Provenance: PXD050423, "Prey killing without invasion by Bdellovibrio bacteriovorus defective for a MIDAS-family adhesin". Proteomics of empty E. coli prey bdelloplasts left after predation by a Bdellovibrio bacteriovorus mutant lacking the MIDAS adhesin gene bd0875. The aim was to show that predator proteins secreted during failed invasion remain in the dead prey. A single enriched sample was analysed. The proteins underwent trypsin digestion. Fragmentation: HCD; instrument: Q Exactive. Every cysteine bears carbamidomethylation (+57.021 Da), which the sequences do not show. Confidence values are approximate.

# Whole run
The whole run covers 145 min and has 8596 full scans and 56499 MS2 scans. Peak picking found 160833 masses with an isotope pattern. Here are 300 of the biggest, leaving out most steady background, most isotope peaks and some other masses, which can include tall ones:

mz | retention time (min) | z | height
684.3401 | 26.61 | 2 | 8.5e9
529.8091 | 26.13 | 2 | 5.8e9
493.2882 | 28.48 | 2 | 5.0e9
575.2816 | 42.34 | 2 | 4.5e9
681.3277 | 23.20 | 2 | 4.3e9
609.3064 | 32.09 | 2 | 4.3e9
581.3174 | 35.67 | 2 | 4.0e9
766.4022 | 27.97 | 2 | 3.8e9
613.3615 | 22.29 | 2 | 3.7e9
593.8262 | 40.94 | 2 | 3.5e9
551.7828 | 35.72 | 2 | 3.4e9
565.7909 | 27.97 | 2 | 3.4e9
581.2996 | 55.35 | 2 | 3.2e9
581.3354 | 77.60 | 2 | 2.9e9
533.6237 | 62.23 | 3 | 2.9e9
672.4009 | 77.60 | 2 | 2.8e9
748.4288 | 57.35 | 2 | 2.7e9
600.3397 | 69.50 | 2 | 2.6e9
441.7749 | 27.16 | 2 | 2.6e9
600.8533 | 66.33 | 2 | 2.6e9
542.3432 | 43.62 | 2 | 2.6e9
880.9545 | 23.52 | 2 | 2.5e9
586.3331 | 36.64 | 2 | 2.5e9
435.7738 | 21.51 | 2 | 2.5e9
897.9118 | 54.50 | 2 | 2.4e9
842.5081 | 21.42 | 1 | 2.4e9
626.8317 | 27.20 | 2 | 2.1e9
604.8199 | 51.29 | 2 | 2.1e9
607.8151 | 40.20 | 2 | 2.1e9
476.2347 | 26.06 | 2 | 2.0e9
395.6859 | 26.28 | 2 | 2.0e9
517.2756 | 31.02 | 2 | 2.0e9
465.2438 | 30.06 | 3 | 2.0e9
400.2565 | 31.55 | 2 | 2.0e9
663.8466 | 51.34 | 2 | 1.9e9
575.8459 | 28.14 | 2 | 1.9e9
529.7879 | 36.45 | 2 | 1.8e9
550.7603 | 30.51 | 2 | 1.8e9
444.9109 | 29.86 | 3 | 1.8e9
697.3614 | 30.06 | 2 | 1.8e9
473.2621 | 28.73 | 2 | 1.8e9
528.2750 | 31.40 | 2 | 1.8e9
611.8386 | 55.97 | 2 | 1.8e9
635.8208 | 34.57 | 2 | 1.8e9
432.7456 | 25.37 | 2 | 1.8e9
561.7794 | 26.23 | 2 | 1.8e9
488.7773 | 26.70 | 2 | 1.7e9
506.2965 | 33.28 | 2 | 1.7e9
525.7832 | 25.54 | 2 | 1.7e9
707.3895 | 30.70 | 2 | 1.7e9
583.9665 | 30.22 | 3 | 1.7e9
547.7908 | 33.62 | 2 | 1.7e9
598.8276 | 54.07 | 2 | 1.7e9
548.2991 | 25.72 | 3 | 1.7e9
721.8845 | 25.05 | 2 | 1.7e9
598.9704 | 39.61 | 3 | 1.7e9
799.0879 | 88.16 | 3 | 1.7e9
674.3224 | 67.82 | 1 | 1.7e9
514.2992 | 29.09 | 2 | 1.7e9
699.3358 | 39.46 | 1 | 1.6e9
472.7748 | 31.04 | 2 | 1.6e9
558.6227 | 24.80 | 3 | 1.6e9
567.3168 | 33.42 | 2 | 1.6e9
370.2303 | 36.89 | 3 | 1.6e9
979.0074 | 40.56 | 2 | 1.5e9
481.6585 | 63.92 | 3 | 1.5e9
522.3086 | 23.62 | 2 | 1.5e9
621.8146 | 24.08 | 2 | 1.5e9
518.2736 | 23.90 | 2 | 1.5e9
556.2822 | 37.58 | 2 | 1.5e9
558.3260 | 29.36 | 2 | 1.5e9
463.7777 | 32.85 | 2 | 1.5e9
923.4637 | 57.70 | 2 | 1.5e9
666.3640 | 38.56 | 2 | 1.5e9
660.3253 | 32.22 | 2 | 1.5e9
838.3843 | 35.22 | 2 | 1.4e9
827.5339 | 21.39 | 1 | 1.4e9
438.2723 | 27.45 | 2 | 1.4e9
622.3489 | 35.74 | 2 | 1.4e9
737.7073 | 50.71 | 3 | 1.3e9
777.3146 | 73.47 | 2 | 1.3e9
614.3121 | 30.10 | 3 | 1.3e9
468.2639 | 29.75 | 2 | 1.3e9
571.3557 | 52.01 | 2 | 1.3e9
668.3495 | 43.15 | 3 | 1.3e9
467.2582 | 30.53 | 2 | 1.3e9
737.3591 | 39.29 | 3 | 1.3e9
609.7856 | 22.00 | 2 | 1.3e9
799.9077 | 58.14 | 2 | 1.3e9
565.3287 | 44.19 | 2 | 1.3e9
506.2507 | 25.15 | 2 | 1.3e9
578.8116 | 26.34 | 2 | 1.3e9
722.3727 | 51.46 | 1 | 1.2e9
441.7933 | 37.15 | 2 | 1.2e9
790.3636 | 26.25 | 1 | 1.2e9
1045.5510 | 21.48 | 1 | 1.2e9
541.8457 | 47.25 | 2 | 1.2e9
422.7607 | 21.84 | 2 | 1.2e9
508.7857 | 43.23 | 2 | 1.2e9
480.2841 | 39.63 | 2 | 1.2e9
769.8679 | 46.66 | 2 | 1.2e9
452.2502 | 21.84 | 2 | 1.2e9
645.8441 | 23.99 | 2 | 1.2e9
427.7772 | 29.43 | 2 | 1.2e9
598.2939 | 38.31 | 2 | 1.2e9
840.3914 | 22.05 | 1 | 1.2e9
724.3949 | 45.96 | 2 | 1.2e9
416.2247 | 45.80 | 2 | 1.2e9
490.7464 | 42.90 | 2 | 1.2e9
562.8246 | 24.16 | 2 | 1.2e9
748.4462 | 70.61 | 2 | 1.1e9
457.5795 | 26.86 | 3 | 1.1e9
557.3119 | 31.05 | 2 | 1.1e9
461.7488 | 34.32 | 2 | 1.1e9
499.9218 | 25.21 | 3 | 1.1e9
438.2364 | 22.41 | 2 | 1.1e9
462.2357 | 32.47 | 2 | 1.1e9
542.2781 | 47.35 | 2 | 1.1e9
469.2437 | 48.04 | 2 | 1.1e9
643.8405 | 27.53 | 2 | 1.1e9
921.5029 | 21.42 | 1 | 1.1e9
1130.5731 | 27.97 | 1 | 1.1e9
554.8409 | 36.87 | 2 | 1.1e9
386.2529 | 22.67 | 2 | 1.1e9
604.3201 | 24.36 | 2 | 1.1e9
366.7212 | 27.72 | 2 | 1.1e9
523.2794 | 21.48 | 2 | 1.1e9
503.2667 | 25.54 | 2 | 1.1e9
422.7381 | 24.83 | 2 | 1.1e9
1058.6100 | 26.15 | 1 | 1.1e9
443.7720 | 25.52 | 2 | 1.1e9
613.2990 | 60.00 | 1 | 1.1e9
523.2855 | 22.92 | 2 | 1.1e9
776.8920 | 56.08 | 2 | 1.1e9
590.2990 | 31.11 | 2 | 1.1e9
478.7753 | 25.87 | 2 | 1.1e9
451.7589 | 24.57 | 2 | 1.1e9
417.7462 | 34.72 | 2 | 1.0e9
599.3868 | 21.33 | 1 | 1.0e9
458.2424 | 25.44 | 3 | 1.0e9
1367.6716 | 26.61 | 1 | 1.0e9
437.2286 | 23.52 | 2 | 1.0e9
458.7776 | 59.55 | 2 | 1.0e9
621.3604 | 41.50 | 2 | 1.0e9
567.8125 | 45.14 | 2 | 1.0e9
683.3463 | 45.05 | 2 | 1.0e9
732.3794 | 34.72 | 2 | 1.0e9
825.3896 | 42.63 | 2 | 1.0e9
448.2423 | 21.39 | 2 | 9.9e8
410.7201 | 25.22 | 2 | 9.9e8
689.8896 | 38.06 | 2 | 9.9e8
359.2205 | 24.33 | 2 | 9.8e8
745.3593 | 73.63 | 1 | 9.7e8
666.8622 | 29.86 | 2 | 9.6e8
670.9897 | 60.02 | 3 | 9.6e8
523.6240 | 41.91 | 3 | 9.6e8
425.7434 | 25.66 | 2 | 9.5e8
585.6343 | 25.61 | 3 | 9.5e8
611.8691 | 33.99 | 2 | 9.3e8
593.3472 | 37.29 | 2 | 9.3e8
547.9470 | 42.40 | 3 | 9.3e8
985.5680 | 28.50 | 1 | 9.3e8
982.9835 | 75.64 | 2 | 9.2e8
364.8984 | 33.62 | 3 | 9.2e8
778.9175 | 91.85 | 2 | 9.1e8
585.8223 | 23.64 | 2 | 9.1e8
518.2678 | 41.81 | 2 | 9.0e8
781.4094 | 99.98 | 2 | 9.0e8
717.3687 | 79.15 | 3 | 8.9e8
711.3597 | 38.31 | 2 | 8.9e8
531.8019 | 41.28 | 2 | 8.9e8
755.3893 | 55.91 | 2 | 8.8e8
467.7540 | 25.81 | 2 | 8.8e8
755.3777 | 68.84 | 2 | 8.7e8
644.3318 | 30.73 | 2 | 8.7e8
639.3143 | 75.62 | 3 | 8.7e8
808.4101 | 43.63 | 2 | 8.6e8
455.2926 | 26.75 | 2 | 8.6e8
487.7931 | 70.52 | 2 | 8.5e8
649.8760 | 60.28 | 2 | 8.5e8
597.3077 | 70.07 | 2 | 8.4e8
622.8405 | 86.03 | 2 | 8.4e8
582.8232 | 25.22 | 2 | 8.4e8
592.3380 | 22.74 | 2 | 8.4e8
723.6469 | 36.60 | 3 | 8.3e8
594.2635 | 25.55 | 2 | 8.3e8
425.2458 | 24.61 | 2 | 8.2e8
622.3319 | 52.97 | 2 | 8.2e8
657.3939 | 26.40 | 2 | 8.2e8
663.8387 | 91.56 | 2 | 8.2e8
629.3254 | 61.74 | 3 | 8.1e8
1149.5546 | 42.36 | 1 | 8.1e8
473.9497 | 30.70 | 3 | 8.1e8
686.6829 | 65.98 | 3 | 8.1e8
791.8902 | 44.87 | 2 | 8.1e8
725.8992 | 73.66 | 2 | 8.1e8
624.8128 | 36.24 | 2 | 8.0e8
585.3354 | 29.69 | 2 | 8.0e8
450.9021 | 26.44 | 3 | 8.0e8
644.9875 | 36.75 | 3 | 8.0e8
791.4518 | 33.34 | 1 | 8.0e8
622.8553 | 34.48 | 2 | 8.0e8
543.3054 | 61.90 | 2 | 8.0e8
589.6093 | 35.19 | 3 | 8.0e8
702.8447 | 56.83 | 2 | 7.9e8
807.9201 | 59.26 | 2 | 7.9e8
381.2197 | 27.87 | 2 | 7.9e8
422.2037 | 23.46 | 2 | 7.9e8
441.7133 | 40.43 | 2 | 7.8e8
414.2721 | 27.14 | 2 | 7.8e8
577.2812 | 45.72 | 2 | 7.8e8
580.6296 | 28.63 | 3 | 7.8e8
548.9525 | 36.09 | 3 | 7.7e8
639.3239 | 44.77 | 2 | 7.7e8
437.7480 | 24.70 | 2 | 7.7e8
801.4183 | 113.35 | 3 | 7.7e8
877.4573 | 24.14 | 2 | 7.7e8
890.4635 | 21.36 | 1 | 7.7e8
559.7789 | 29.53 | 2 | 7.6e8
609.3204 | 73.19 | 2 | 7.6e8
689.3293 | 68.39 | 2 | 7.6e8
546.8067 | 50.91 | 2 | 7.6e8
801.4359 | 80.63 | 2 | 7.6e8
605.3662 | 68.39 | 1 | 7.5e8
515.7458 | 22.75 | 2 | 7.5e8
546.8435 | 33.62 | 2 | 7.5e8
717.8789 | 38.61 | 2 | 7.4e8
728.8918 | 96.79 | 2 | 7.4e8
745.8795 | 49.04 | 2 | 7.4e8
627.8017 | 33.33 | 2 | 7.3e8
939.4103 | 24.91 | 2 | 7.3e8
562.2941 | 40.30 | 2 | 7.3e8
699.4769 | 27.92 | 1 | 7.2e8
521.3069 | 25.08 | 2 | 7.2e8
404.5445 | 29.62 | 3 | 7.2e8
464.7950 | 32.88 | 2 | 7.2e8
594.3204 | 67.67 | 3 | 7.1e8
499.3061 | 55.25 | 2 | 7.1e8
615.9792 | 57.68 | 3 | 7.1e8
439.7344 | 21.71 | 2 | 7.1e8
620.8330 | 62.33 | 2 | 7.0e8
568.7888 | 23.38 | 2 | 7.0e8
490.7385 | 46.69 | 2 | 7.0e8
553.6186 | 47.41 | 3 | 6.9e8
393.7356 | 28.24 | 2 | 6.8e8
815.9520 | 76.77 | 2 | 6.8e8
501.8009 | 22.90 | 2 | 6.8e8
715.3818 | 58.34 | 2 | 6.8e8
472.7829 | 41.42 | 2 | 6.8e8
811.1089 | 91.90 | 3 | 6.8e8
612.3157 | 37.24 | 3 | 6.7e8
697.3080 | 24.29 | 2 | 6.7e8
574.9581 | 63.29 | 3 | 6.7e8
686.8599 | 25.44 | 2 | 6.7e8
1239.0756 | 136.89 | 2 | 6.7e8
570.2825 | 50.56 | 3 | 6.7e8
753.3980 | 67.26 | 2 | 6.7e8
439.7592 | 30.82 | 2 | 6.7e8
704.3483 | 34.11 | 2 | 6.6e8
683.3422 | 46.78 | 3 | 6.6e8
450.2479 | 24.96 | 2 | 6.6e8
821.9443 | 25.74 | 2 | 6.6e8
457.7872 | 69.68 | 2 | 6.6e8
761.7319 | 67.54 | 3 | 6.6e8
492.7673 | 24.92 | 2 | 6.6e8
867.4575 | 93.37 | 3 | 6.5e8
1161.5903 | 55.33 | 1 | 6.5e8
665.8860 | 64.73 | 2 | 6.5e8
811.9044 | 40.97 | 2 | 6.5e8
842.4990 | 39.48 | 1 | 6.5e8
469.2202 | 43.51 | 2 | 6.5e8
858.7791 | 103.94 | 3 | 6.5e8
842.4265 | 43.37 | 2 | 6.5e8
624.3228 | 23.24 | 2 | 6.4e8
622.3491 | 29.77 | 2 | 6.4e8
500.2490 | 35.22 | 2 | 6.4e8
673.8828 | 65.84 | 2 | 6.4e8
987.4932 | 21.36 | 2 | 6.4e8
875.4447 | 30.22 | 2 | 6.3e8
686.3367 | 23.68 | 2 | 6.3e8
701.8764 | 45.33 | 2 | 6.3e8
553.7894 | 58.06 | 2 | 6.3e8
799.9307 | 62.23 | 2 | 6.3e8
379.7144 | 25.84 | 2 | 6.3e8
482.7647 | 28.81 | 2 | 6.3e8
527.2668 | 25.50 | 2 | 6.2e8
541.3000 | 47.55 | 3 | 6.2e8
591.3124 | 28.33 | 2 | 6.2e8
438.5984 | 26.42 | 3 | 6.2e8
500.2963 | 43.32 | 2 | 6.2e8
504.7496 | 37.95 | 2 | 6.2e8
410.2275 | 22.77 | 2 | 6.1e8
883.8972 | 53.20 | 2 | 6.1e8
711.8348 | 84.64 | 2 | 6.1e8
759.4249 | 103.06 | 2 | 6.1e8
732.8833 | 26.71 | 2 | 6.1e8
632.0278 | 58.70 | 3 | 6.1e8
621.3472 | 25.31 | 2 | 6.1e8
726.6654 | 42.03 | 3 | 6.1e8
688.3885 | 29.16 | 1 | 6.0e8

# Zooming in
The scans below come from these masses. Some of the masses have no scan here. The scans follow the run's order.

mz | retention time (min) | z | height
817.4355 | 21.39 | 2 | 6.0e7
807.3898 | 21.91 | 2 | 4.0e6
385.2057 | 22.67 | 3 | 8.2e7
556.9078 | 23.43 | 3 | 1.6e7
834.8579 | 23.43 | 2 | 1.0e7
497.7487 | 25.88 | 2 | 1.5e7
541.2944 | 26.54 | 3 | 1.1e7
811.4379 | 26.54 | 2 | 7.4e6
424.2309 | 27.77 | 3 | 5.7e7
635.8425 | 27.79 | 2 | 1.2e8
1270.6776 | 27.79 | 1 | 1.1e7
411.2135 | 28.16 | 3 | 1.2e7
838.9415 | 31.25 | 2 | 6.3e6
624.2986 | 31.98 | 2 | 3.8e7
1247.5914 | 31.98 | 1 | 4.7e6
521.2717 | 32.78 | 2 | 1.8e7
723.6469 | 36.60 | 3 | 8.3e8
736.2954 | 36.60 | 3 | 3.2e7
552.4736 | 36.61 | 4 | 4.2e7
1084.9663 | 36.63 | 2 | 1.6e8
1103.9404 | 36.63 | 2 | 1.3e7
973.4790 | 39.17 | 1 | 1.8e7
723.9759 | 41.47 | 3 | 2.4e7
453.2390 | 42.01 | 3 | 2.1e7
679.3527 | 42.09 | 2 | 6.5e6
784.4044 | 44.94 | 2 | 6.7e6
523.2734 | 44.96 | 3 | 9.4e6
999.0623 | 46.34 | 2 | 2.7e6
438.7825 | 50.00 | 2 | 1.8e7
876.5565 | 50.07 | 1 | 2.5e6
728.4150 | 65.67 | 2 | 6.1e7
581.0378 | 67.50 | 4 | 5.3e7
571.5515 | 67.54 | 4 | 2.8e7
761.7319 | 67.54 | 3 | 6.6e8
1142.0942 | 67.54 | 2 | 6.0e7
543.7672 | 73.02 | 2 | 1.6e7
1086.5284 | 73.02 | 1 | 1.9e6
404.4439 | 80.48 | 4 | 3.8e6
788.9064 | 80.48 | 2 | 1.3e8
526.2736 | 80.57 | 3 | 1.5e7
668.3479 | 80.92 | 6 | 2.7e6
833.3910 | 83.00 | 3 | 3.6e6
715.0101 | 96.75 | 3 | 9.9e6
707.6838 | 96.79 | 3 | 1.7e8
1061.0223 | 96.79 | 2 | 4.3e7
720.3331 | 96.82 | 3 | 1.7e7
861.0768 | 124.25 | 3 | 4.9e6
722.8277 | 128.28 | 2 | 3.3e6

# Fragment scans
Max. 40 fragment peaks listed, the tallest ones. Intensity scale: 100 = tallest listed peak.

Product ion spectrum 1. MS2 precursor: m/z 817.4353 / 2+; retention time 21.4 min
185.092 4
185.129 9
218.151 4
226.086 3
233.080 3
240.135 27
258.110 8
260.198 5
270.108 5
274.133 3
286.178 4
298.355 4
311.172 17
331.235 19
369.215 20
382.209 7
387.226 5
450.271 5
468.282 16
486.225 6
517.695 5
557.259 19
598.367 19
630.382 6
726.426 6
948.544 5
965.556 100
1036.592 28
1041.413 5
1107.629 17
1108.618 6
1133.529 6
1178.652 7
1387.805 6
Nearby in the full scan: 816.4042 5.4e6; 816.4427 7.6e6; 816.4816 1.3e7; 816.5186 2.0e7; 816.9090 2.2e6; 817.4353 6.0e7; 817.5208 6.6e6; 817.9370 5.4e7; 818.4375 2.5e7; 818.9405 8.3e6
Peak labels:
mz,ion
965.556,y10
1036.592,y11
240.135,APA internal
598.367,y6
311.172,APAA internal
1107.629,y12
185.129,AL internal
382.209,PAAAA internal
726.426,y7
270.108,b3-H2O
Sequence: ESAPAAAAPAAQPALAAR [90%]

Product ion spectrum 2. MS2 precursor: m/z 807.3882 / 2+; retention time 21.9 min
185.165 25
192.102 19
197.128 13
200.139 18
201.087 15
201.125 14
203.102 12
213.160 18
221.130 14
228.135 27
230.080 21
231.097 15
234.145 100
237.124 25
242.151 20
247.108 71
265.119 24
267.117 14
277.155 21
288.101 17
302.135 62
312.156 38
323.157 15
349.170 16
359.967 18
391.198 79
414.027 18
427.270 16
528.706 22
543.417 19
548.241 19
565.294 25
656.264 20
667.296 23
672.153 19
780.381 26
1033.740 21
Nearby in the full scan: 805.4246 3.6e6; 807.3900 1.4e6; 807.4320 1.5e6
Peak labels:
mz,ion
234.145,y2
247.108,b2-H2O
302.135,TEA internal
780.381,y8
237.124,a2
265.119,b2
667.296,y7
349.170,y3
Sequence: YTEALQQIGSSSN(deam)SK [60%]

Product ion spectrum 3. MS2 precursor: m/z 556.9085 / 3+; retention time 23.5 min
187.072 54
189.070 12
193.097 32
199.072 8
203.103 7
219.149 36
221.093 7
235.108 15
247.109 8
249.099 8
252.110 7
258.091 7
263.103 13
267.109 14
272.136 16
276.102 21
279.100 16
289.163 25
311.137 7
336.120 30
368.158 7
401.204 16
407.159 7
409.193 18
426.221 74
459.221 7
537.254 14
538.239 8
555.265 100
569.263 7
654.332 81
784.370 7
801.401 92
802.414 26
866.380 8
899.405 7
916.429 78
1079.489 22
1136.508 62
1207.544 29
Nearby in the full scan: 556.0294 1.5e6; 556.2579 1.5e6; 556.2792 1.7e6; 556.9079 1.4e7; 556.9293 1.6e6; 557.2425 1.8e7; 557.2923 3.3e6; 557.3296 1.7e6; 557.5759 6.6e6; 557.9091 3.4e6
Peak labels:
mz,ion
555.265,y4
801.401,y6
654.332,y5
916.429,y7
426.221,y3
1136.508,y9
187.072,b2
193.097,GY-CO internal
336.120,GYD internal
1207.544,y10
289.163,y2
1079.489,y8
276.102,SGM internal
409.193,y3-NH3
401.204,y6^2
272.136,y2-NH3
279.100,YD internal
235.108,DF-CO internal
267.109,EH internal
537.254,y4-H2O
263.103,DF internal
189.070,GM internal
538.239,y4-NH3
249.099,EH-H2O internal
252.110,HN internal
221.093,GY internal
258.091,SGM-H2O internal
784.370,y6-NH3
899.405,y7-NH3
407.159,AGYD internal
Sequence: GESGMAGYDFVEHNR [99%]

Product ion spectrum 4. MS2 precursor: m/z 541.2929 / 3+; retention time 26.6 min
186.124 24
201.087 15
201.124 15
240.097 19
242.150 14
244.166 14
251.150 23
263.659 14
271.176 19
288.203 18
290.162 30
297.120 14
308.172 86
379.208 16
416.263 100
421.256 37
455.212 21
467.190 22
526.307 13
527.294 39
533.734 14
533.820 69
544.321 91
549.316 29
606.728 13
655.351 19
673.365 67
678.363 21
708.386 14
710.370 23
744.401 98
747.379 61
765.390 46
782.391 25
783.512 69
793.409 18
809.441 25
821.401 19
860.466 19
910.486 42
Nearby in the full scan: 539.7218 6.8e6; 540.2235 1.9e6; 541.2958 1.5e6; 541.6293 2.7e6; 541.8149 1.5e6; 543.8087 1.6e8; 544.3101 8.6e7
Peak labels:
mz,ion
416.263,y4
744.401,y7
544.321,y5
308.172,b3
673.365,y6
747.379,b7-H2O
765.390,b7
527.294,y5-NH3
421.256,b4
290.162,b3-H2O
549.316,b5
251.150,LH internal
678.363,b6
860.466,b8-H2O
655.351,y6-H2O
271.176,y2-NH3
288.203,y2
379.208,HLQ internal
201.124,SI internal
201.087,AE internal
242.150,LQ internal
Sequence: GLHLQESIAEQGALR [99%]

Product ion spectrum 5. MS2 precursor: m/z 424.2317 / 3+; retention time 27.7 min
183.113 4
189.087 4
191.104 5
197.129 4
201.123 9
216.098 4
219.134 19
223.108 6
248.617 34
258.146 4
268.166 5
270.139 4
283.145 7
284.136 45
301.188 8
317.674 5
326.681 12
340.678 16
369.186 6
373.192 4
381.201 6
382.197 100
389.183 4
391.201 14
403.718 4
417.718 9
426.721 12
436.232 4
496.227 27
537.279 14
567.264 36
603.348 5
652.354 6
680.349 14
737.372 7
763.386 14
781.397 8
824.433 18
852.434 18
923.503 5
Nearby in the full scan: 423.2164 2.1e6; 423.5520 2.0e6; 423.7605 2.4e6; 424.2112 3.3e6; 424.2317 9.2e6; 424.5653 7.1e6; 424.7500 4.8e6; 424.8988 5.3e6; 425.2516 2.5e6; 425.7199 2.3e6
Peak labels:
mz,ion
382.197,b7-H2O^2
284.136,b5^2
567.264,b5
248.617,b4^2
496.227,b4
219.134,y2
824.433,a8
852.434,b8
340.678,b6^2
763.386,b7-H2O
680.349,b6
391.201,b7^2
426.721,b8^2
201.123,y2-H2O
417.718,b8-H2O^2
781.397,b7
381.201,b3
652.354,a6
191.104,b3^2
189.087,TS internal
Sequence: RSHDALTAVTSL [99%]

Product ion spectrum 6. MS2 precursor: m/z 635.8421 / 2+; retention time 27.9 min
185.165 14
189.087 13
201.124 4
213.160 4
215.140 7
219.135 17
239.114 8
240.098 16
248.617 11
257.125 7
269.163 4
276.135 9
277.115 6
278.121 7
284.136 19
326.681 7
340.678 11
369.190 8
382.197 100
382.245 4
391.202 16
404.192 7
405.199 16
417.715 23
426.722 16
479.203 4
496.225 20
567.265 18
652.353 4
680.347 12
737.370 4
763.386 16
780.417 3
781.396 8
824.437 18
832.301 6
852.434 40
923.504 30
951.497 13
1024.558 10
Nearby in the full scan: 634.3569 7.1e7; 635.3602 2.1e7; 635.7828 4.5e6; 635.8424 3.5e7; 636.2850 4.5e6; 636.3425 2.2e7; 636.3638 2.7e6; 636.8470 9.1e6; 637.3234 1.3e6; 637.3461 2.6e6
The same neutral mass as scan 5, at another charge and at about the same time. Recurring here: that scan's b5, b6, b6^2, b7, b7^2, b8, b8^2 and y2.
Peak labels:
mz,ion
382.197,b7-H2O^2
852.434,b8
923.504,a9
417.715,b8-H2O^2
496.225,b4
824.437,a8
567.265,b5
219.135,y2
426.722,b8^2
763.386,b7-H2O
391.202,b7^2
951.497,b9
189.087,TS internal
680.347,b6
340.678,b6^2
781.396,b7
215.140,LT internal
201.124,y2-H2O
652.353,a6
479.203,b4-NH3
Sequence: RSHDALTAVTSL [99%]

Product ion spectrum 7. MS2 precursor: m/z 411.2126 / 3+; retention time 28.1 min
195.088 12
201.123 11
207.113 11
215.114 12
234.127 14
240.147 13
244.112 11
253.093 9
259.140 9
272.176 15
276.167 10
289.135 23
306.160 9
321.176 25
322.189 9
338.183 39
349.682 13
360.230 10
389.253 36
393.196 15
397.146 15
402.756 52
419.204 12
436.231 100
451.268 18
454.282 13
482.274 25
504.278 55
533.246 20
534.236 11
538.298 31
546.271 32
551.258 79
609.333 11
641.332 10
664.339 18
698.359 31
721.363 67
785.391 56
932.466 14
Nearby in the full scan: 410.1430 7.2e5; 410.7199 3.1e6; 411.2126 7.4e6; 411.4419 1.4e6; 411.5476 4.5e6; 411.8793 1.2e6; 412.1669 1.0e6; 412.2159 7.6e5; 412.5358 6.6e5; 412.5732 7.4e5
Peak labels:
mz,ion
551.258,y9-NH3^2
785.391,y7
504.278,y4
389.253,y3
698.359,y6
321.176,y5^2
272.176,a2
393.196,y7^2
397.146,SGHD internal
932.466,y8
349.682,y6^2
276.167,y2
641.332,y5
259.140,y2-NH3
Sequence: IWFSGHDITR [99%]

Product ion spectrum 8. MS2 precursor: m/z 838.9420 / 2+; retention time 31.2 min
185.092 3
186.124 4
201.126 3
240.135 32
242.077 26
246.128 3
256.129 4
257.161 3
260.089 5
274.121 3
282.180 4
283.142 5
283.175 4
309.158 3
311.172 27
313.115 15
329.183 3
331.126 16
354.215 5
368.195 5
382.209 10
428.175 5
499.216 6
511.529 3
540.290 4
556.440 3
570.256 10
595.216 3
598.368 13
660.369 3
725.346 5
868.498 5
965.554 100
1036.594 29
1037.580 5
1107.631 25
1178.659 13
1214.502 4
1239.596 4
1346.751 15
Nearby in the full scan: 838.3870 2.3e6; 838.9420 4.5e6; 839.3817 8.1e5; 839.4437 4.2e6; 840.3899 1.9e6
Compared with scan 1, this peptide measures about 43.01 Da heavier. Recurring here: scan 1's y6, y10, y11 and y12.
Peak labels:
mz,ion
965.554,y10
240.135,APA internal
1036.594,y11
311.172,APAA internal
242.077,b2-H2O
1107.631,y12
331.126,b3
313.115,b3-H2O
1346.751,y15
1178.659,y13
598.368,y6
570.256,b6
382.209,PAAAA internal
499.216,b5
260.089,b2
368.195,PAAQ internal
868.498,y9
428.175,b4
256.129,SAP internal
282.180,PAL internal
Sequence: (carb)-ESAPAAAAPAAQPALAAR [90%]

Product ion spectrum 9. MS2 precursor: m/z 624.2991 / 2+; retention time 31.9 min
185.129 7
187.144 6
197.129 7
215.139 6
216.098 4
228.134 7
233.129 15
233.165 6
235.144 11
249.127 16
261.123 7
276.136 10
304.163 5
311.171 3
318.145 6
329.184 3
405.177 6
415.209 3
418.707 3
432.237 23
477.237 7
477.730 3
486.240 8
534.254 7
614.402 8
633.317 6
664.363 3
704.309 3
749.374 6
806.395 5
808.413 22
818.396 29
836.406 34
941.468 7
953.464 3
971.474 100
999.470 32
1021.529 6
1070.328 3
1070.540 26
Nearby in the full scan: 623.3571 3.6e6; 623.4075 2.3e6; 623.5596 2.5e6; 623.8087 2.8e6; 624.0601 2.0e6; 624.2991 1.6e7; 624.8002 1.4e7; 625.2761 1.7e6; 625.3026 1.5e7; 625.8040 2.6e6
Peak labels:
mz,ion
971.474,a8
836.406,b7
999.470,b8
818.396,b7-H2O
432.237,b3
808.413,a7
249.127,y2
276.136,b2
749.374,b6
318.145,PYG internal
405.177,PYGS internal
415.209,b3-NH3
477.730,y8-H2O^2
418.707,b7^2
Sequence: FQRPYGSYVM [99%]

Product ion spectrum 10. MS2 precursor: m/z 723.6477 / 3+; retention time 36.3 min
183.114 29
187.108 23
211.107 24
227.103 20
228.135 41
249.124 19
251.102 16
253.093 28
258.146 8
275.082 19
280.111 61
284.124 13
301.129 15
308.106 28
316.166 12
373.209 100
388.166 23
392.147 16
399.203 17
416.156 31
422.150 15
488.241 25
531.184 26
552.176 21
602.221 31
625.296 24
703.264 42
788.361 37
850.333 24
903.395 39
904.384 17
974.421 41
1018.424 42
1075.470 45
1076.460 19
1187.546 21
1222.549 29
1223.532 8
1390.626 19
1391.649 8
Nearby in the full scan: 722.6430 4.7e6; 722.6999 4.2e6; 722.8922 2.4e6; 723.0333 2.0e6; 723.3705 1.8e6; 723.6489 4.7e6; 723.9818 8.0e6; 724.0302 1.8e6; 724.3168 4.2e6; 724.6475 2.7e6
Peak labels:
mz,ion
373.209,y3
280.111,CF-CO internal
1075.470,y9
228.135,b2
974.421,y8
903.395,y7
788.361,y6
416.156,DYH internal
1222.549,y10
253.093,HD internal
308.106,CF internal
531.184,DYHD internal
488.241,y4
625.296,y5
211.107,b2-NH3
187.108,y3^2
388.166,b3
552.176,CFED internal
227.103,PE internal
275.082,NC internal
1076.460,b9-H2O
249.124,FT internal
1390.626,y12
392.147,FED internal
422.150,NCF internal
301.129,YH internal
284.124,DPA internal
316.166,PAF internal
258.146,y2-H2O
Sequence: INCFEDPAFTADYHDPEK [99%]

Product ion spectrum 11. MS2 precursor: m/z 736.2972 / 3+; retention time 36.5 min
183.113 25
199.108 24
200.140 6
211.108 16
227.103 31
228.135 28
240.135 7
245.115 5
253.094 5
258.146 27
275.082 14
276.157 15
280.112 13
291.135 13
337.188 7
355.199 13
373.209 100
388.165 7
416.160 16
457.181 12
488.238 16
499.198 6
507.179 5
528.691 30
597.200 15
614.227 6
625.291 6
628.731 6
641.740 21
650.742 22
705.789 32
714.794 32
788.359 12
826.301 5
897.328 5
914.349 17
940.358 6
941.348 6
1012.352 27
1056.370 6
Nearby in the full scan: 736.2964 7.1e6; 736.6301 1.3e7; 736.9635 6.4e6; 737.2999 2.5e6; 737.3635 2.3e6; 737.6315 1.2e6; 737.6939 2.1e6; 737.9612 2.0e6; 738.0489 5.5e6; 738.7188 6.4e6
Against scan 10, this peptide measures about 37.95 Da heavier. Recurring here: that scan's b2, b3, y3, y4, y5 and y6. Shifted by that mass: scan 10's y7 to 941.348, y8 to 1012.352.
Peak labels:
mz,ion
373.209,y3
714.794,y12^2
705.789,y12-H2O^2
227.103,PE internal
228.135,b2
258.146,y2-H2O
1012.352,y8
199.108,PE-CO internal
211.108,b2-NH3
416.160,YHD internal
488.238,y4
276.157,y2
275.082,NC internal
355.199,y3-H2O
788.359,y6
388.165,b3
200.140,a2
625.291,y5
941.348,y7
253.094,HD internal
Sequence: INCFEDPAFTADYHDPEK with a calcium ion in place of two protons (+37.947 Da); the site is not settled [90%]

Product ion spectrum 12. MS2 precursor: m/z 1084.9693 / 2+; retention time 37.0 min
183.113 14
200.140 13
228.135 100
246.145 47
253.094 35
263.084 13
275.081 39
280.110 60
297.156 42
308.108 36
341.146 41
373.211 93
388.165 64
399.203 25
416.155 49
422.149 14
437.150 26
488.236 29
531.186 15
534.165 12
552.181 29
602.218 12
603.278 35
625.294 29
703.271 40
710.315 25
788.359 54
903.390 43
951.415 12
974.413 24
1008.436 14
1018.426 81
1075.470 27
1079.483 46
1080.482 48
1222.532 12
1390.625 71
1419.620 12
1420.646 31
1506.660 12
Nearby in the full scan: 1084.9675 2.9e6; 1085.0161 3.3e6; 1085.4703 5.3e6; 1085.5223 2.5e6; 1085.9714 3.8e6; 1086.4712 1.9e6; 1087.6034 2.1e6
Same neutral mass as scan 10, in a different charge state. Recurring here: scan 10's y4, y5, y6, y7, y8, y9, y10 and y12.
Peak labels:
mz,ion
228.135,b2
373.211,y3
1390.625,y12
388.165,b3
788.359,y6
416.155,DYH internal
903.390,y7
603.278,PAFTAD internal
488.236,y4
625.294,y5
1075.470,y9
437.150,CFE internal
974.413,y8
531.186,DYHD internal
422.149,NCF internal
200.140,a2
1222.532,y10
Sequence: INCFEDPAFTADYHDPEK [99%]

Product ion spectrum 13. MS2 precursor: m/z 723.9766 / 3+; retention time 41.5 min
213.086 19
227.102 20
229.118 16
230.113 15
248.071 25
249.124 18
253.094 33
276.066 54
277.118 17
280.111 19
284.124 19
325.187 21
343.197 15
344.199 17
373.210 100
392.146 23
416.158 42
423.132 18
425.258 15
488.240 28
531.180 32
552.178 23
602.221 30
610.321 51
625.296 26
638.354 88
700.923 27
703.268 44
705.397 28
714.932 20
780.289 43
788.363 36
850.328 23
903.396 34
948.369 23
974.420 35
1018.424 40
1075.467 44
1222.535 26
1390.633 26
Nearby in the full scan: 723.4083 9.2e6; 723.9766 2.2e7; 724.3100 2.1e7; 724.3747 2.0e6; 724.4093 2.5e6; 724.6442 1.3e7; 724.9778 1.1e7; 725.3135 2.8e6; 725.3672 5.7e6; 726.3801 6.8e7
Compared with scan 12, the neutral mass is about 0.98 Da heavier. Recurring here: that scan's y4, y5, y6, y7, y8, y9, y10 and y12. Shifted by that mass: that scan's b2 to 229.118.
Peak labels:
mz,ion
373.210,y3
1075.467,y9
780.289,b6
416.158,DYH internal
788.363,y6
974.420,y8
903.396,y7
488.240,y4
1390.633,y12
625.296,y5
1222.535,y10
392.146,FED internal
552.178,N(deam)CFE internal
948.369,b8
284.124,DPA internal
423.132,N(deam)CF internal
229.118,b2
Sequence: IN(deam)CFEDPAFTADYHDPEK [95%]

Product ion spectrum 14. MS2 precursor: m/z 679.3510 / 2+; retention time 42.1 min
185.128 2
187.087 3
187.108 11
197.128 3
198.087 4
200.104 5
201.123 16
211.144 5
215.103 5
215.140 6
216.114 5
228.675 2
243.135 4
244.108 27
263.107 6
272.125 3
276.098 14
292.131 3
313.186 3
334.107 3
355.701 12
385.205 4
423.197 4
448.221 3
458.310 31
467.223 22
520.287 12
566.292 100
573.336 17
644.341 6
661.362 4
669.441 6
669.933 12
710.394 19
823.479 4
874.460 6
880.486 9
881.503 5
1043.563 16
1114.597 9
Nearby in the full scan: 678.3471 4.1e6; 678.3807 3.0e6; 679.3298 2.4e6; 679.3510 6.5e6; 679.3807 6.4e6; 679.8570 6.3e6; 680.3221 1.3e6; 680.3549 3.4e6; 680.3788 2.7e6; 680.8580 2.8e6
Peak labels:
mz,ion
458.310,y4
244.108,b2
710.394,y6
573.336,y5
1043.563,y9
355.701,y6^2
1114.597,y10
216.114,a2
423.197,GIHD internal
823.479,y7
292.131,AYG internal
Sequence: GWAYGIHDGLLR [90%]

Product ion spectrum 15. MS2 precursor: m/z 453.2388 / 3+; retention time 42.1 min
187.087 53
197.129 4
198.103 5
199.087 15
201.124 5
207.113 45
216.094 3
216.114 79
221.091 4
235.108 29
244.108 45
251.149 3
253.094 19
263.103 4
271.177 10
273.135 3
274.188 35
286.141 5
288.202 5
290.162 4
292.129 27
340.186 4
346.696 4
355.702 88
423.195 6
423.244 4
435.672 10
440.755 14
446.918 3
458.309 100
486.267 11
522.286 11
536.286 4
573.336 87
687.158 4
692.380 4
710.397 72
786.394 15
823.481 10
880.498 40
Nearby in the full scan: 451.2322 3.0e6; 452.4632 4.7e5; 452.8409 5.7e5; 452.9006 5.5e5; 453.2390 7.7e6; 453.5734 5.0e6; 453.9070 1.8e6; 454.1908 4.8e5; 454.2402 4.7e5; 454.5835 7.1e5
Same neutral mass as scan 14, in a different charge state and at about the same time. The peaks in common include that scan's b2, y4, y5, y6, y6^2 and y7.
Peak labels:
mz,ion
458.309,y4
355.702,y6^2
573.336,y5
216.114,a2
710.397,y6
244.108,b2
207.113,AY-CO internal
880.498,y8
235.108,AY internal
292.129,AYG internal
253.094,HD internal
440.755,y8^2
522.286,y9^2
271.177,y2-NH3
823.481,y7
286.141,DGL internal
288.202,y2
221.091,YG internal
346.696,y6-H2O^2
692.380,y6-H2O
251.149,IH internal
Sequence: GWAYGIHDGLLR [99%]

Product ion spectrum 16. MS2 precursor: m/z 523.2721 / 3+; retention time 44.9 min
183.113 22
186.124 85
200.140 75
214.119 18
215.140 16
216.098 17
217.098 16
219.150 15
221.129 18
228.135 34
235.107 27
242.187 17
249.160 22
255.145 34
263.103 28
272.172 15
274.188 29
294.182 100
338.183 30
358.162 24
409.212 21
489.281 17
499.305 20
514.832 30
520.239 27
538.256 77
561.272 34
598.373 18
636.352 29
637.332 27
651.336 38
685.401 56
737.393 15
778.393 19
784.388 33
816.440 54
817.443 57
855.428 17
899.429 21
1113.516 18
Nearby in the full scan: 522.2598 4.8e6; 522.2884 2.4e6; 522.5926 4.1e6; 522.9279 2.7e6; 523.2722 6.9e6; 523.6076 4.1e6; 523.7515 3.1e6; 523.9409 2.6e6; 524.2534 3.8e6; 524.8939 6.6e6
Peak labels:
mz,ion
294.182,y2
186.124,a2
538.256,y4
651.336,y5
520.239,y4-H2O
358.162,IED internal
409.212,y3
1113.516,y9
214.119,b2
855.428,y7
219.150,b4-H2O^2
Sequence: NVLKEEGFIEDFK [99%]

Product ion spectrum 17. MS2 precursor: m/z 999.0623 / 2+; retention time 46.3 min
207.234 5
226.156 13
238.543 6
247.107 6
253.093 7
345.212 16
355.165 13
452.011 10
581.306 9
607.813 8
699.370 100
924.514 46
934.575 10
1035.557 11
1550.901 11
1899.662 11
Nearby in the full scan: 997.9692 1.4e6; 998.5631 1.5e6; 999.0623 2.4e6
Peak labels:
mz,ion
699.370,y6
924.514,y8
345.212,y3
226.156,PK internal
1035.557,y9-H2O
1550.901,y14
Sequence: IGFQGTLLIEPKPQEPTK at M+1 [60%]

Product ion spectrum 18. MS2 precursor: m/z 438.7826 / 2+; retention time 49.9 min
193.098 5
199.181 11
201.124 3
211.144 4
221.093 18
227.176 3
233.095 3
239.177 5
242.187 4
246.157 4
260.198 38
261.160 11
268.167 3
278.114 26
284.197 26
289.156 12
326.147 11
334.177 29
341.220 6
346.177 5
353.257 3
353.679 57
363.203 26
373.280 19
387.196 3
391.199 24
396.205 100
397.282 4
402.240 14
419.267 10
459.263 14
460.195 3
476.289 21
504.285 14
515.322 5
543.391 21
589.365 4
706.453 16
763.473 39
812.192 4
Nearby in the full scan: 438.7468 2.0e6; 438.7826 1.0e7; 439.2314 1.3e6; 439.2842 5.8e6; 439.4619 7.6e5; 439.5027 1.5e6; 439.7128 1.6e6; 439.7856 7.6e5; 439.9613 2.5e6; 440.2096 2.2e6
Peak labels:
mz,ion
763.473,y7
260.198,y2
334.177,b3
278.114,GYG internal
363.203,a4
284.197,GLL internal
391.199,b4
476.289,a5
543.391,y5
373.280,y3
706.453,y6
504.285,b5
397.282,GLLL internal
242.187,y2-H2O
Sequence: LGYGLLLK [99%]

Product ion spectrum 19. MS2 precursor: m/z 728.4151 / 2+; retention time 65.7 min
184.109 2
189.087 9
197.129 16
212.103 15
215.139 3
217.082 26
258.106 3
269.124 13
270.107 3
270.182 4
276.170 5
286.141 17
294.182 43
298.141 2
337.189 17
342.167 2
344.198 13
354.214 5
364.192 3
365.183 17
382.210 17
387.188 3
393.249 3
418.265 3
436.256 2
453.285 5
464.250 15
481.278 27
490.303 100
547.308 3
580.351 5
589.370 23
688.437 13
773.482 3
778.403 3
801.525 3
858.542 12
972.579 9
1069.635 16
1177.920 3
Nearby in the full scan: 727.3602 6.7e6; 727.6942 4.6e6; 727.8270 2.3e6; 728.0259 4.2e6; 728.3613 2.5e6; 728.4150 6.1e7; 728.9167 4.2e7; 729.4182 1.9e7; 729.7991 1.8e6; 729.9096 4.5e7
Peak labels:
mz,ion
490.303,y4
294.182,y2
481.278,PNGLV internal
217.082,DT internal
589.370,y5
286.141,b3
382.210,PNGL internal
1069.635,y10
197.129,VP internal
212.103,PN internal
269.124,PNG internal
344.198,PVF internal
688.437,y6
858.542,y8
972.579,y9
189.087,DT-CO internal
276.170,y2-H2O
270.182,GLV internal
801.525,y7
387.188,b4
393.249,y3
184.109,PN-CO internal
Sequence: AVDTPNGLVVPVFK [99%]

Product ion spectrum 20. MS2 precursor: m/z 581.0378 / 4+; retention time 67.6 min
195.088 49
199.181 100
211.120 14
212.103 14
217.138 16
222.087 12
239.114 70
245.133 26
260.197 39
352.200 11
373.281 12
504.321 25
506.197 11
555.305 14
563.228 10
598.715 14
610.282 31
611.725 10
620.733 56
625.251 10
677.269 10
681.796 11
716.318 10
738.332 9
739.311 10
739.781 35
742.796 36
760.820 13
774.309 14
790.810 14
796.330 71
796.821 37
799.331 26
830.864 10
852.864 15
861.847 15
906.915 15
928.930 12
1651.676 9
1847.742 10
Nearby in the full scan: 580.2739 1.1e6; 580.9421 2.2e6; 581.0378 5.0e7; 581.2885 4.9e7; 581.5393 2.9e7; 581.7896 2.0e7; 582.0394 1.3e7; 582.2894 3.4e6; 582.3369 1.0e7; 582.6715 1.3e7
Peak labels:
mz,ion
199.181,a2
260.197,y2
504.321,y4
852.864,b15^2
373.281,y3
928.930,y16^2
352.200,ITH internal
738.332,b13^2
Sequence: IITHPNFNGNTLDNDIMLIK, carrying a calcium ion in place of two protons (+37.947 Da) at an undetermined site [40%]

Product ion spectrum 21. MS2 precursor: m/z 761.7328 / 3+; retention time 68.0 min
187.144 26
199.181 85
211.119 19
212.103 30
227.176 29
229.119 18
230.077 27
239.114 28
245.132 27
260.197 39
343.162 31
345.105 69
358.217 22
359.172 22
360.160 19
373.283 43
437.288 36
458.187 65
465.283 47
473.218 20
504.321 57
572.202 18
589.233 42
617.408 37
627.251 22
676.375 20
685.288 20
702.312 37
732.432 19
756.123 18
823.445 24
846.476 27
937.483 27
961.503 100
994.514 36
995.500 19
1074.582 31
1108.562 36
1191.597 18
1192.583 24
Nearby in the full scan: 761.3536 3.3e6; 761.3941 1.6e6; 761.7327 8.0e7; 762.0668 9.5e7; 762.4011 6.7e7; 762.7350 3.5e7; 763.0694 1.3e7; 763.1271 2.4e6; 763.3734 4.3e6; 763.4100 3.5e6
Peak labels:
mz,ion
961.503,y8
199.181,a2
345.105,DND internal
458.187,LDND internal
504.321,y4
465.283,b4
373.283,y3
260.197,y2
617.408,y5
437.288,a4
994.514,b9
1108.562,b10
1074.582,y9
343.162,LDN internal
212.103,PN internal
227.176,b2
239.114,TH internal
846.476,y7
245.132,IM internal
230.077,DN internal
937.483,b8
187.144,y3^2
823.445,b7
1192.583,b11-NH3
358.217,IML internal
359.172,PNF internal
676.375,b6
473.218,PNFN internal
732.432,y6
211.119,TH-CO internal
360.160,DIM internal
1191.597,b11-H2O
229.119,LD internal
Sequence: IITHPNFNGNTLDNDIMLIK [99%]

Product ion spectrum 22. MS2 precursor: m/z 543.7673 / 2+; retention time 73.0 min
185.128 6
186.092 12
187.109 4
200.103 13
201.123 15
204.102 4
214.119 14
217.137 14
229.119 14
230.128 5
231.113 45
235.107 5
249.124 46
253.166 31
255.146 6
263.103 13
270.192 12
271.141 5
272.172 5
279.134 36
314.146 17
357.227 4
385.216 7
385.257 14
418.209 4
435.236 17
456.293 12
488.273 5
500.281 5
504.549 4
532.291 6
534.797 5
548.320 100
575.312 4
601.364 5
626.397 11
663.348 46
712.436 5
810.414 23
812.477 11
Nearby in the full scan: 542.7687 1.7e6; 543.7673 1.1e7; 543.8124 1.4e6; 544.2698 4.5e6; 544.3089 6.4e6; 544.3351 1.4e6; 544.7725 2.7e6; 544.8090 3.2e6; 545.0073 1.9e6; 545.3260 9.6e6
Peak labels:
mz,ion
548.320,y4
663.348,y5
249.124,a2
279.134,y2
810.414,y6
435.236,y3
201.123,DL-CO internal
229.119,DL internal
263.103,FD internal
270.192,LR internal
532.291,FDLR internal
235.107,FD-CO internal
418.209,y3-NH3
Sequence: EFFDLRPY [99%]

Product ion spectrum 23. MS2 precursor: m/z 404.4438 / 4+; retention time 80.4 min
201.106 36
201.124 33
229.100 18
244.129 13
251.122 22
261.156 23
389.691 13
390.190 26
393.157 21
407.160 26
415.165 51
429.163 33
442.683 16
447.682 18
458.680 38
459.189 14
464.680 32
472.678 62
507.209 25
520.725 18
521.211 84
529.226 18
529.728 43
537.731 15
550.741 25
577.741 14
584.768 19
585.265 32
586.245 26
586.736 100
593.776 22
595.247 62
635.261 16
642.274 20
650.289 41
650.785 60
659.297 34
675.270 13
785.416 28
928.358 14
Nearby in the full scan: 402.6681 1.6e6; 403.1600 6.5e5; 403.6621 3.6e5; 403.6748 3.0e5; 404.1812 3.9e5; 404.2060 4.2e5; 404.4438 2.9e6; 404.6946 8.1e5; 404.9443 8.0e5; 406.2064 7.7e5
Peak labels:
mz,ion
595.247,y5-NH3
650.785,y11-NH3^2
650.289,y11-H2O^2
659.297,y11^2
201.124,b2
585.265,y10-NH3^2
390.190,y7-NH3^2
261.156,y2
593.776,y10^2
393.157,MFN internal
584.768,y10-H2O^2
244.129,y2-NH3
389.691,y7-H2O^2
Sequence: TVPMFNEALAELNK, carrying a calcium ion in place of two protons (+37.947 Da) at an undetermined site [40%]

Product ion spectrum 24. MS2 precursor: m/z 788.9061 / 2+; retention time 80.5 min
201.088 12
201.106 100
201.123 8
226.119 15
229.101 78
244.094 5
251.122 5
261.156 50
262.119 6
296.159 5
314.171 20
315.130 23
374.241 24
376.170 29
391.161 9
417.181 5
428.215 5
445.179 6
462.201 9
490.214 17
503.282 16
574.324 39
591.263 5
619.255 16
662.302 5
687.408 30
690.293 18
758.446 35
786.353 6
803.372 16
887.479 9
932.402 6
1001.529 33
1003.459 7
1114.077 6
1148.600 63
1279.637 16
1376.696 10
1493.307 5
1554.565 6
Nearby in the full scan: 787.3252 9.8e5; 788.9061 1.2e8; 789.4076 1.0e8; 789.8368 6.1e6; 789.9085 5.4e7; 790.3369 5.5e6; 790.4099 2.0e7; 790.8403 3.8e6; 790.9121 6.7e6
Peak labels:
mz,ion
201.106,PM-CO internal
229.101,PM internal
1148.600,y10
261.156,y2
574.324,y5
758.446,y7
1001.529,y9
687.408,y6
376.170,PMF internal
374.241,y3
315.130,NEA internal
314.171,EAL internal
690.293,PMFNEA internal
490.214,PMFN internal
503.282,y4
619.255,PMFNE internal
1279.637,y11
201.088,EA internal
1376.696,y12
887.479,y8
462.201,FNEA internal
391.161,FNE internal
201.123,b2
262.119,FN internal
244.094,NE internal
428.215,NEAL internal
Sequence: TVPMFNEALAELNK [99%]

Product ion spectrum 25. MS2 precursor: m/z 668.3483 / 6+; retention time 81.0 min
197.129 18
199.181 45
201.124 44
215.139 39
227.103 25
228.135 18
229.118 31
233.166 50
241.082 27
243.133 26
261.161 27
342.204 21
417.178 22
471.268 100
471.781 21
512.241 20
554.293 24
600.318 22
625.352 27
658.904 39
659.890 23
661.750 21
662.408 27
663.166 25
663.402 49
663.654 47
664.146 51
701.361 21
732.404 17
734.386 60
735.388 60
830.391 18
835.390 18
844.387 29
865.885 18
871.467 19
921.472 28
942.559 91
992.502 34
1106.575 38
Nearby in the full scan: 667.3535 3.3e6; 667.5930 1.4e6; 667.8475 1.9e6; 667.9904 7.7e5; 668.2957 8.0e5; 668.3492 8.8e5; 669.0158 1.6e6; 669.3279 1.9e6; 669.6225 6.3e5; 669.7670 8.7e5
Peak labels:
mz,ion
471.268,y4
233.166,a2
844.387,b14^2
921.472,b24^3
261.161,b2
600.318,y5
701.361,y6
871.467,y8
835.390,b14-H2O^2
Sequence: LFNNKPDEHLDYSNIPTVVFSHPPIGTVGLTEPQAR at M+2 [60%]

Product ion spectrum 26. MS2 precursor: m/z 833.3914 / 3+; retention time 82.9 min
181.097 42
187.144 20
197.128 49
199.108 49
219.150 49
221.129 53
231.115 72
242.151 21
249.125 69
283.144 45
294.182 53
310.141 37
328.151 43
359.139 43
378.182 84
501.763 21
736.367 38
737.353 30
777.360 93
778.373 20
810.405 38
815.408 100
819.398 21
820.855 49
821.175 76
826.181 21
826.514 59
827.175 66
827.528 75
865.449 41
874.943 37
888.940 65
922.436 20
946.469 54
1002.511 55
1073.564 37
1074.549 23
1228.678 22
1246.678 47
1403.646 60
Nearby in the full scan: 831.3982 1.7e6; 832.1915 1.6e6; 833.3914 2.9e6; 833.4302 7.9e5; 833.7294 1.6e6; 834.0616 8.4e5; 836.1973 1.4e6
Peak labels:
mz,ion
378.182,b3-H2O
231.115,b2-H2O
249.125,b2
1403.646,y12
946.469,y7
221.129,a2
328.151,PTE internal
359.139,CPT internal
310.141,PTE-H2O internal
922.436,y16^2
Sequence: FTFVCPTELGDVADHYEELQK [60%]

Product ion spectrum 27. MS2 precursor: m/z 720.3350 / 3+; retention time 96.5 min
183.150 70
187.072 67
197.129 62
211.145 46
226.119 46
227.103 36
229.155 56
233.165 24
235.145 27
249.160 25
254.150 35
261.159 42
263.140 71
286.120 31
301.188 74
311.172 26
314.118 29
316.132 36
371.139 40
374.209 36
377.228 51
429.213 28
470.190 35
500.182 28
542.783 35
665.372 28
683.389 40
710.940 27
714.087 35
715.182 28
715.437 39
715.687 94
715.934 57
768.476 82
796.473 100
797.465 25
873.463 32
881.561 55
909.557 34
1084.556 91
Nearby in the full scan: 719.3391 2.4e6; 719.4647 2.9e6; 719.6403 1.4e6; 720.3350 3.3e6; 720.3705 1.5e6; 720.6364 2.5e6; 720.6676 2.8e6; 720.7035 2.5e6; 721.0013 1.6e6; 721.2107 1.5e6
Peak labels: none
Sequence: unidentified

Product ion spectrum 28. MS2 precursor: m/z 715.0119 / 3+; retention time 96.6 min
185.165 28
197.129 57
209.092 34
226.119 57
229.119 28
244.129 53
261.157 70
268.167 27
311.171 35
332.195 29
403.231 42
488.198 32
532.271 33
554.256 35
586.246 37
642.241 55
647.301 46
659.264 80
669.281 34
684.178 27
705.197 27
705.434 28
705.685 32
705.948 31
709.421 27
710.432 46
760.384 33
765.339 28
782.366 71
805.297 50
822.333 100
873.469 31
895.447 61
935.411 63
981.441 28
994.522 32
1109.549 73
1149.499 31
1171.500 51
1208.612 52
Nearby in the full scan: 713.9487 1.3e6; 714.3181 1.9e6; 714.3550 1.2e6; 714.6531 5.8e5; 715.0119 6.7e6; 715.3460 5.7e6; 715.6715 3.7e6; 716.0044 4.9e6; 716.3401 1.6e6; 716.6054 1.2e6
Peak labels:
mz,ion
822.333,b7
659.264,b6
1109.549,y10
782.366,y7
261.157,y2
935.411,b8
895.447,y8
226.119,b2-H2O
642.241,b6-NH3
244.129,b2
1208.612,y11
805.297,b7-NH3
403.231,y4
669.281,y6
532.271,y5
994.522,y9
488.198,b4
1149.499,b10
332.195,y3
765.339,y7-NH3
Sequence: KDEDGNYLVDVILDEAANK, carrying a sodium ion in place of a proton (+21.982 Da) at an undetermined site [90%]

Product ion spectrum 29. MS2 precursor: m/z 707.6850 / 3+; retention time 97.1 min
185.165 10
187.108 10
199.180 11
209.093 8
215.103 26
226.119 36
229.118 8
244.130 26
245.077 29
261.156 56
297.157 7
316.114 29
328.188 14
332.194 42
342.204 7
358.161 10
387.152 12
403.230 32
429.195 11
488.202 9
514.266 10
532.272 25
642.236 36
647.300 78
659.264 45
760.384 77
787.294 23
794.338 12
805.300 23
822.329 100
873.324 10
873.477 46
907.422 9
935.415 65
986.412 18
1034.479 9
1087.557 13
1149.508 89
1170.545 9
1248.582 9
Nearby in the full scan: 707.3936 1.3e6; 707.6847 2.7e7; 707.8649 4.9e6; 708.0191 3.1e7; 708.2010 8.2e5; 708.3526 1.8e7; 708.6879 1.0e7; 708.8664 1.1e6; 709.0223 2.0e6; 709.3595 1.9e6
Against scan 28, the neutral mass is about 21.98 Da lighter. Shared peaks include that scan's b6, b7, b8, b10, y2, y3, y4 and y5. Moved by the same mass: that scan's y6 to 647.300, y7 to 760.384, y8 to 873.477, y10 to 1087.557.
Peak labels:
mz,ion
822.329,b7
1149.508,b10
647.300,y6
760.384,y7
935.415,b8
261.156,y2
873.477,y8
659.264,b6
332.194,y3
642.236,b6-NH3
226.119,b2-H2O
403.230,y4
316.114,DEA internal
245.077,DE internal
244.130,b2
215.103,VD internal
532.272,y5
805.300,b7-NH3
328.188,LVD internal
1087.557,y10
794.338,a7
387.152,DEAA internal
514.266,y5-H2O
187.108,VD-CO internal
358.161,LDE internal
488.202,b4
1248.582,b11
1034.479,b9
907.422,a8
229.118,LD internal
342.204,ILD internal
Sequence: KDEDGNYLVDVILDEAANK [99%]

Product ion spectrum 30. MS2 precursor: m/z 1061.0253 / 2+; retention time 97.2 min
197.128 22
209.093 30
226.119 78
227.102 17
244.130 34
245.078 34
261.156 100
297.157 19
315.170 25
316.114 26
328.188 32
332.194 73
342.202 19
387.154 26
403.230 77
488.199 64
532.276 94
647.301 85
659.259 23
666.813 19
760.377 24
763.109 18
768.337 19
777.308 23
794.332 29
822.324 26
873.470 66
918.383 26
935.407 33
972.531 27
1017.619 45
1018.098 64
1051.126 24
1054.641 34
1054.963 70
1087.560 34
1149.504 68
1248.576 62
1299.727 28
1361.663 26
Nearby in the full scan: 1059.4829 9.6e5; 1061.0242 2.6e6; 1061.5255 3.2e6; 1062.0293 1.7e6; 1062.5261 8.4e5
The same neutral mass as scan 29, at another charge and at about the same time. The peaks in common include scan 29's y2, y3, y4, y5, y6, y7, y8 and y10.
Peak labels:
mz,ion
261.156,y2
532.276,y5
647.301,y6
226.119,b2-H2O
403.230,y4
332.194,y3
1149.504,b10
873.470,y8
488.199,b4
1248.576,b11
245.078,DE internal
244.130,b2
1087.560,y10
935.407,b8
328.188,LVD internal
794.332,a7
1299.727,y12
972.531,y9
918.383,b8-NH3
822.324,b7
1361.663,b12
316.114,DEA internal
387.154,DEAA internal
315.170,y3-NH3
760.377,y7
659.259,b6
342.202,ILD internal
227.102,b2-NH3
Sequence: KDEDGNYLVDVILDEAANK [99%]

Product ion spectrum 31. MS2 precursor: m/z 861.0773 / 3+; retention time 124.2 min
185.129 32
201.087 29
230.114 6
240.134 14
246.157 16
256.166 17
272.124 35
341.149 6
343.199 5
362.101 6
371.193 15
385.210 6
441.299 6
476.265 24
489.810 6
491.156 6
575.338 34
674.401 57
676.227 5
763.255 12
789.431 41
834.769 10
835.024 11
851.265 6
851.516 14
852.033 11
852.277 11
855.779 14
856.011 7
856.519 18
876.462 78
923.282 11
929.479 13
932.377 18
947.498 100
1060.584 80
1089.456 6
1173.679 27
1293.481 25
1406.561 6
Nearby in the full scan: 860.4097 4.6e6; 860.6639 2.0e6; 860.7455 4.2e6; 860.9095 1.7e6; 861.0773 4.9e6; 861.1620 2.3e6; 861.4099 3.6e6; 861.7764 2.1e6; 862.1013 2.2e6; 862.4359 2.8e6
Peak labels:
mz,ion
947.498,y9
1060.584,y10
876.462,y8
674.401,y6
789.431,y7
272.124,b3
575.338,y5
185.129,LA internal
201.087,b2
1173.679,y11
476.265,y4
932.377,b9
246.157,y2
371.193,b4
929.479,y9-H2O
491.156,CSQD internal
343.199,a4
Sequence: AEAVCSQDAM(ox)DDVILASDVVMVAR [90%]

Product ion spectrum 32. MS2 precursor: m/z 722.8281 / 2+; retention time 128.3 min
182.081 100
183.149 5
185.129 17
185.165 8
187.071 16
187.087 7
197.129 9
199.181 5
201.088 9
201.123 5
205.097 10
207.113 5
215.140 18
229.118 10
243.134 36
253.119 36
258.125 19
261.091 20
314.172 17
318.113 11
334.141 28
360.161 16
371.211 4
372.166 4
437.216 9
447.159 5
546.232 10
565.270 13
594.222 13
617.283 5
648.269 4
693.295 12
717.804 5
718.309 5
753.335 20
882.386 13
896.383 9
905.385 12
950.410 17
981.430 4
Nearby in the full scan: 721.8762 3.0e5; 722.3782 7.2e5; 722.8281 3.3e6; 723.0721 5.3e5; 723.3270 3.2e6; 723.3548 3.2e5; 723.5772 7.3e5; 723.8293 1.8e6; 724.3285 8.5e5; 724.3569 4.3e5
Peak labels:
mz,ion
182.081,y1
253.119,y2
334.141,b3
314.172,ALE internal
950.410,b8
360.161,MEV internal
594.222,b5
693.295,b6
318.113,GEM internal
205.097,b2
187.087,b2-H2O
371.211,WAL internal
Sequence: FGEMEVWALEAY [99%]

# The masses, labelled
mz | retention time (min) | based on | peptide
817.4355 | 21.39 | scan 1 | ESAPAAAAPAAQPALAAR
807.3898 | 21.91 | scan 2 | YTEALQQIGSSSN(deam)SK (uncertain)
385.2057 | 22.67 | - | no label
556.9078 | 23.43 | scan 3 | GESGMAGYDFVEHNR
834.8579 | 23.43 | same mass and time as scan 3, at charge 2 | GESGMAGYDFVEHNR
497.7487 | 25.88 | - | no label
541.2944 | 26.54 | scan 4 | GLHLQESIAEQGALR
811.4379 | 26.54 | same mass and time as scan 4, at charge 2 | GLHLQESIAEQGALR
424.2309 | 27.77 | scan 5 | RSHDALTAVTSL
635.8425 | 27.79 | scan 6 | RSHDALTAVTSL
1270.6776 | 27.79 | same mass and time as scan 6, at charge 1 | RSHDALTAVTSL
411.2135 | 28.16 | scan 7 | IWFSGHDITR
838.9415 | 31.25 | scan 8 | (carb)-ESAPAAAAPAAQPALAAR
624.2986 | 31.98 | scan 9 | FQRPYGSYVM
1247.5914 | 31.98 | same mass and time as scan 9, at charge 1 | FQRPYGSYVM
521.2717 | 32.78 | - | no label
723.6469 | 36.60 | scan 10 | INCFEDPAFTADYHDPEK
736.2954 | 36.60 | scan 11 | INCFEDPAFTADYHDPEK and a calcium ion in place of two protons (+37.947 Da), position not fixed by the fragments
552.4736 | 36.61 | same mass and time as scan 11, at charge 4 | INCFEDPAFTADYHDPEK with a calcium ion in place of two protons (+37.947 Da); the site is not settled
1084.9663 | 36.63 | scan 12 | INCFEDPAFTADYHDPEK
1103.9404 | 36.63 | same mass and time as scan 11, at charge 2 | INCFEDPAFTADYHDPEK, carrying a calcium ion in place of two protons (+37.947 Da) at an undetermined site
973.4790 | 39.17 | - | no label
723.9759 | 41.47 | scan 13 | IN(deam)CFEDPAFTADYHDPEK
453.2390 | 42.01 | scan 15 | GWAYGIHDGLLR
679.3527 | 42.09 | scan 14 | GWAYGIHDGLLR
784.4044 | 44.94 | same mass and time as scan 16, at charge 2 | NVLKEEGFIEDFK
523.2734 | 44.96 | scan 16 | NVLKEEGFIEDFK
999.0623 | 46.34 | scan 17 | IGFQGTLLIEPKPQEPTK at M+1 (uncertain)
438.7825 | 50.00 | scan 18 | LGYGLLLK
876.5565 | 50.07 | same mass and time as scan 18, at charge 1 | LGYGLLLK
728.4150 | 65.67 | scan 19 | AVDTPNGLVVPVFK
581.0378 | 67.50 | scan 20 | IITHPNFNGNTLDNDIMLIK with a calcium ion in place of two protons (+37.947 Da); the site is not settled (only a guess)
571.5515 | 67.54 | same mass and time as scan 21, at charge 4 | IITHPNFNGNTLDNDIMLIK
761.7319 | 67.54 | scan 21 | IITHPNFNGNTLDNDIMLIK
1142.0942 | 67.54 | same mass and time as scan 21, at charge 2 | IITHPNFNGNTLDNDIMLIK
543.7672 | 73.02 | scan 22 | EFFDLRPY
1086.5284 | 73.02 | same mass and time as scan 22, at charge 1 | EFFDLRPY
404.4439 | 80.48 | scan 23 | TVPMFNEALAELNK and a calcium ion in place of two protons (+37.947 Da), position not fixed by the fragments (only a guess)
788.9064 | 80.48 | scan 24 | TVPMFNEALAELNK
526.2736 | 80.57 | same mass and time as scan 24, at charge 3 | TVPMFNEALAELNK
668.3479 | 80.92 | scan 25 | LFNNKPDEHLDYSNIPTVVFSHPPIGTVGLTEPQAR at M+2 (uncertain)
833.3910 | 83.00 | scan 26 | FTFVCPTELGDVADHYEELQK (uncertain)
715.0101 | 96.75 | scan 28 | KDEDGNYLVDVILDEAANK plus a sodium ion in place of a proton (+21.982 Da), site not determined
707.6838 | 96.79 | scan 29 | KDEDGNYLVDVILDEAANK
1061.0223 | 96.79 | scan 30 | KDEDGNYLVDVILDEAANK
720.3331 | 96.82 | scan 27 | no label
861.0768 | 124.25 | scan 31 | AEAVCSQDAM(ox)DDVILASDVVMVAR
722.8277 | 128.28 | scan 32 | FGEMEVWALEAY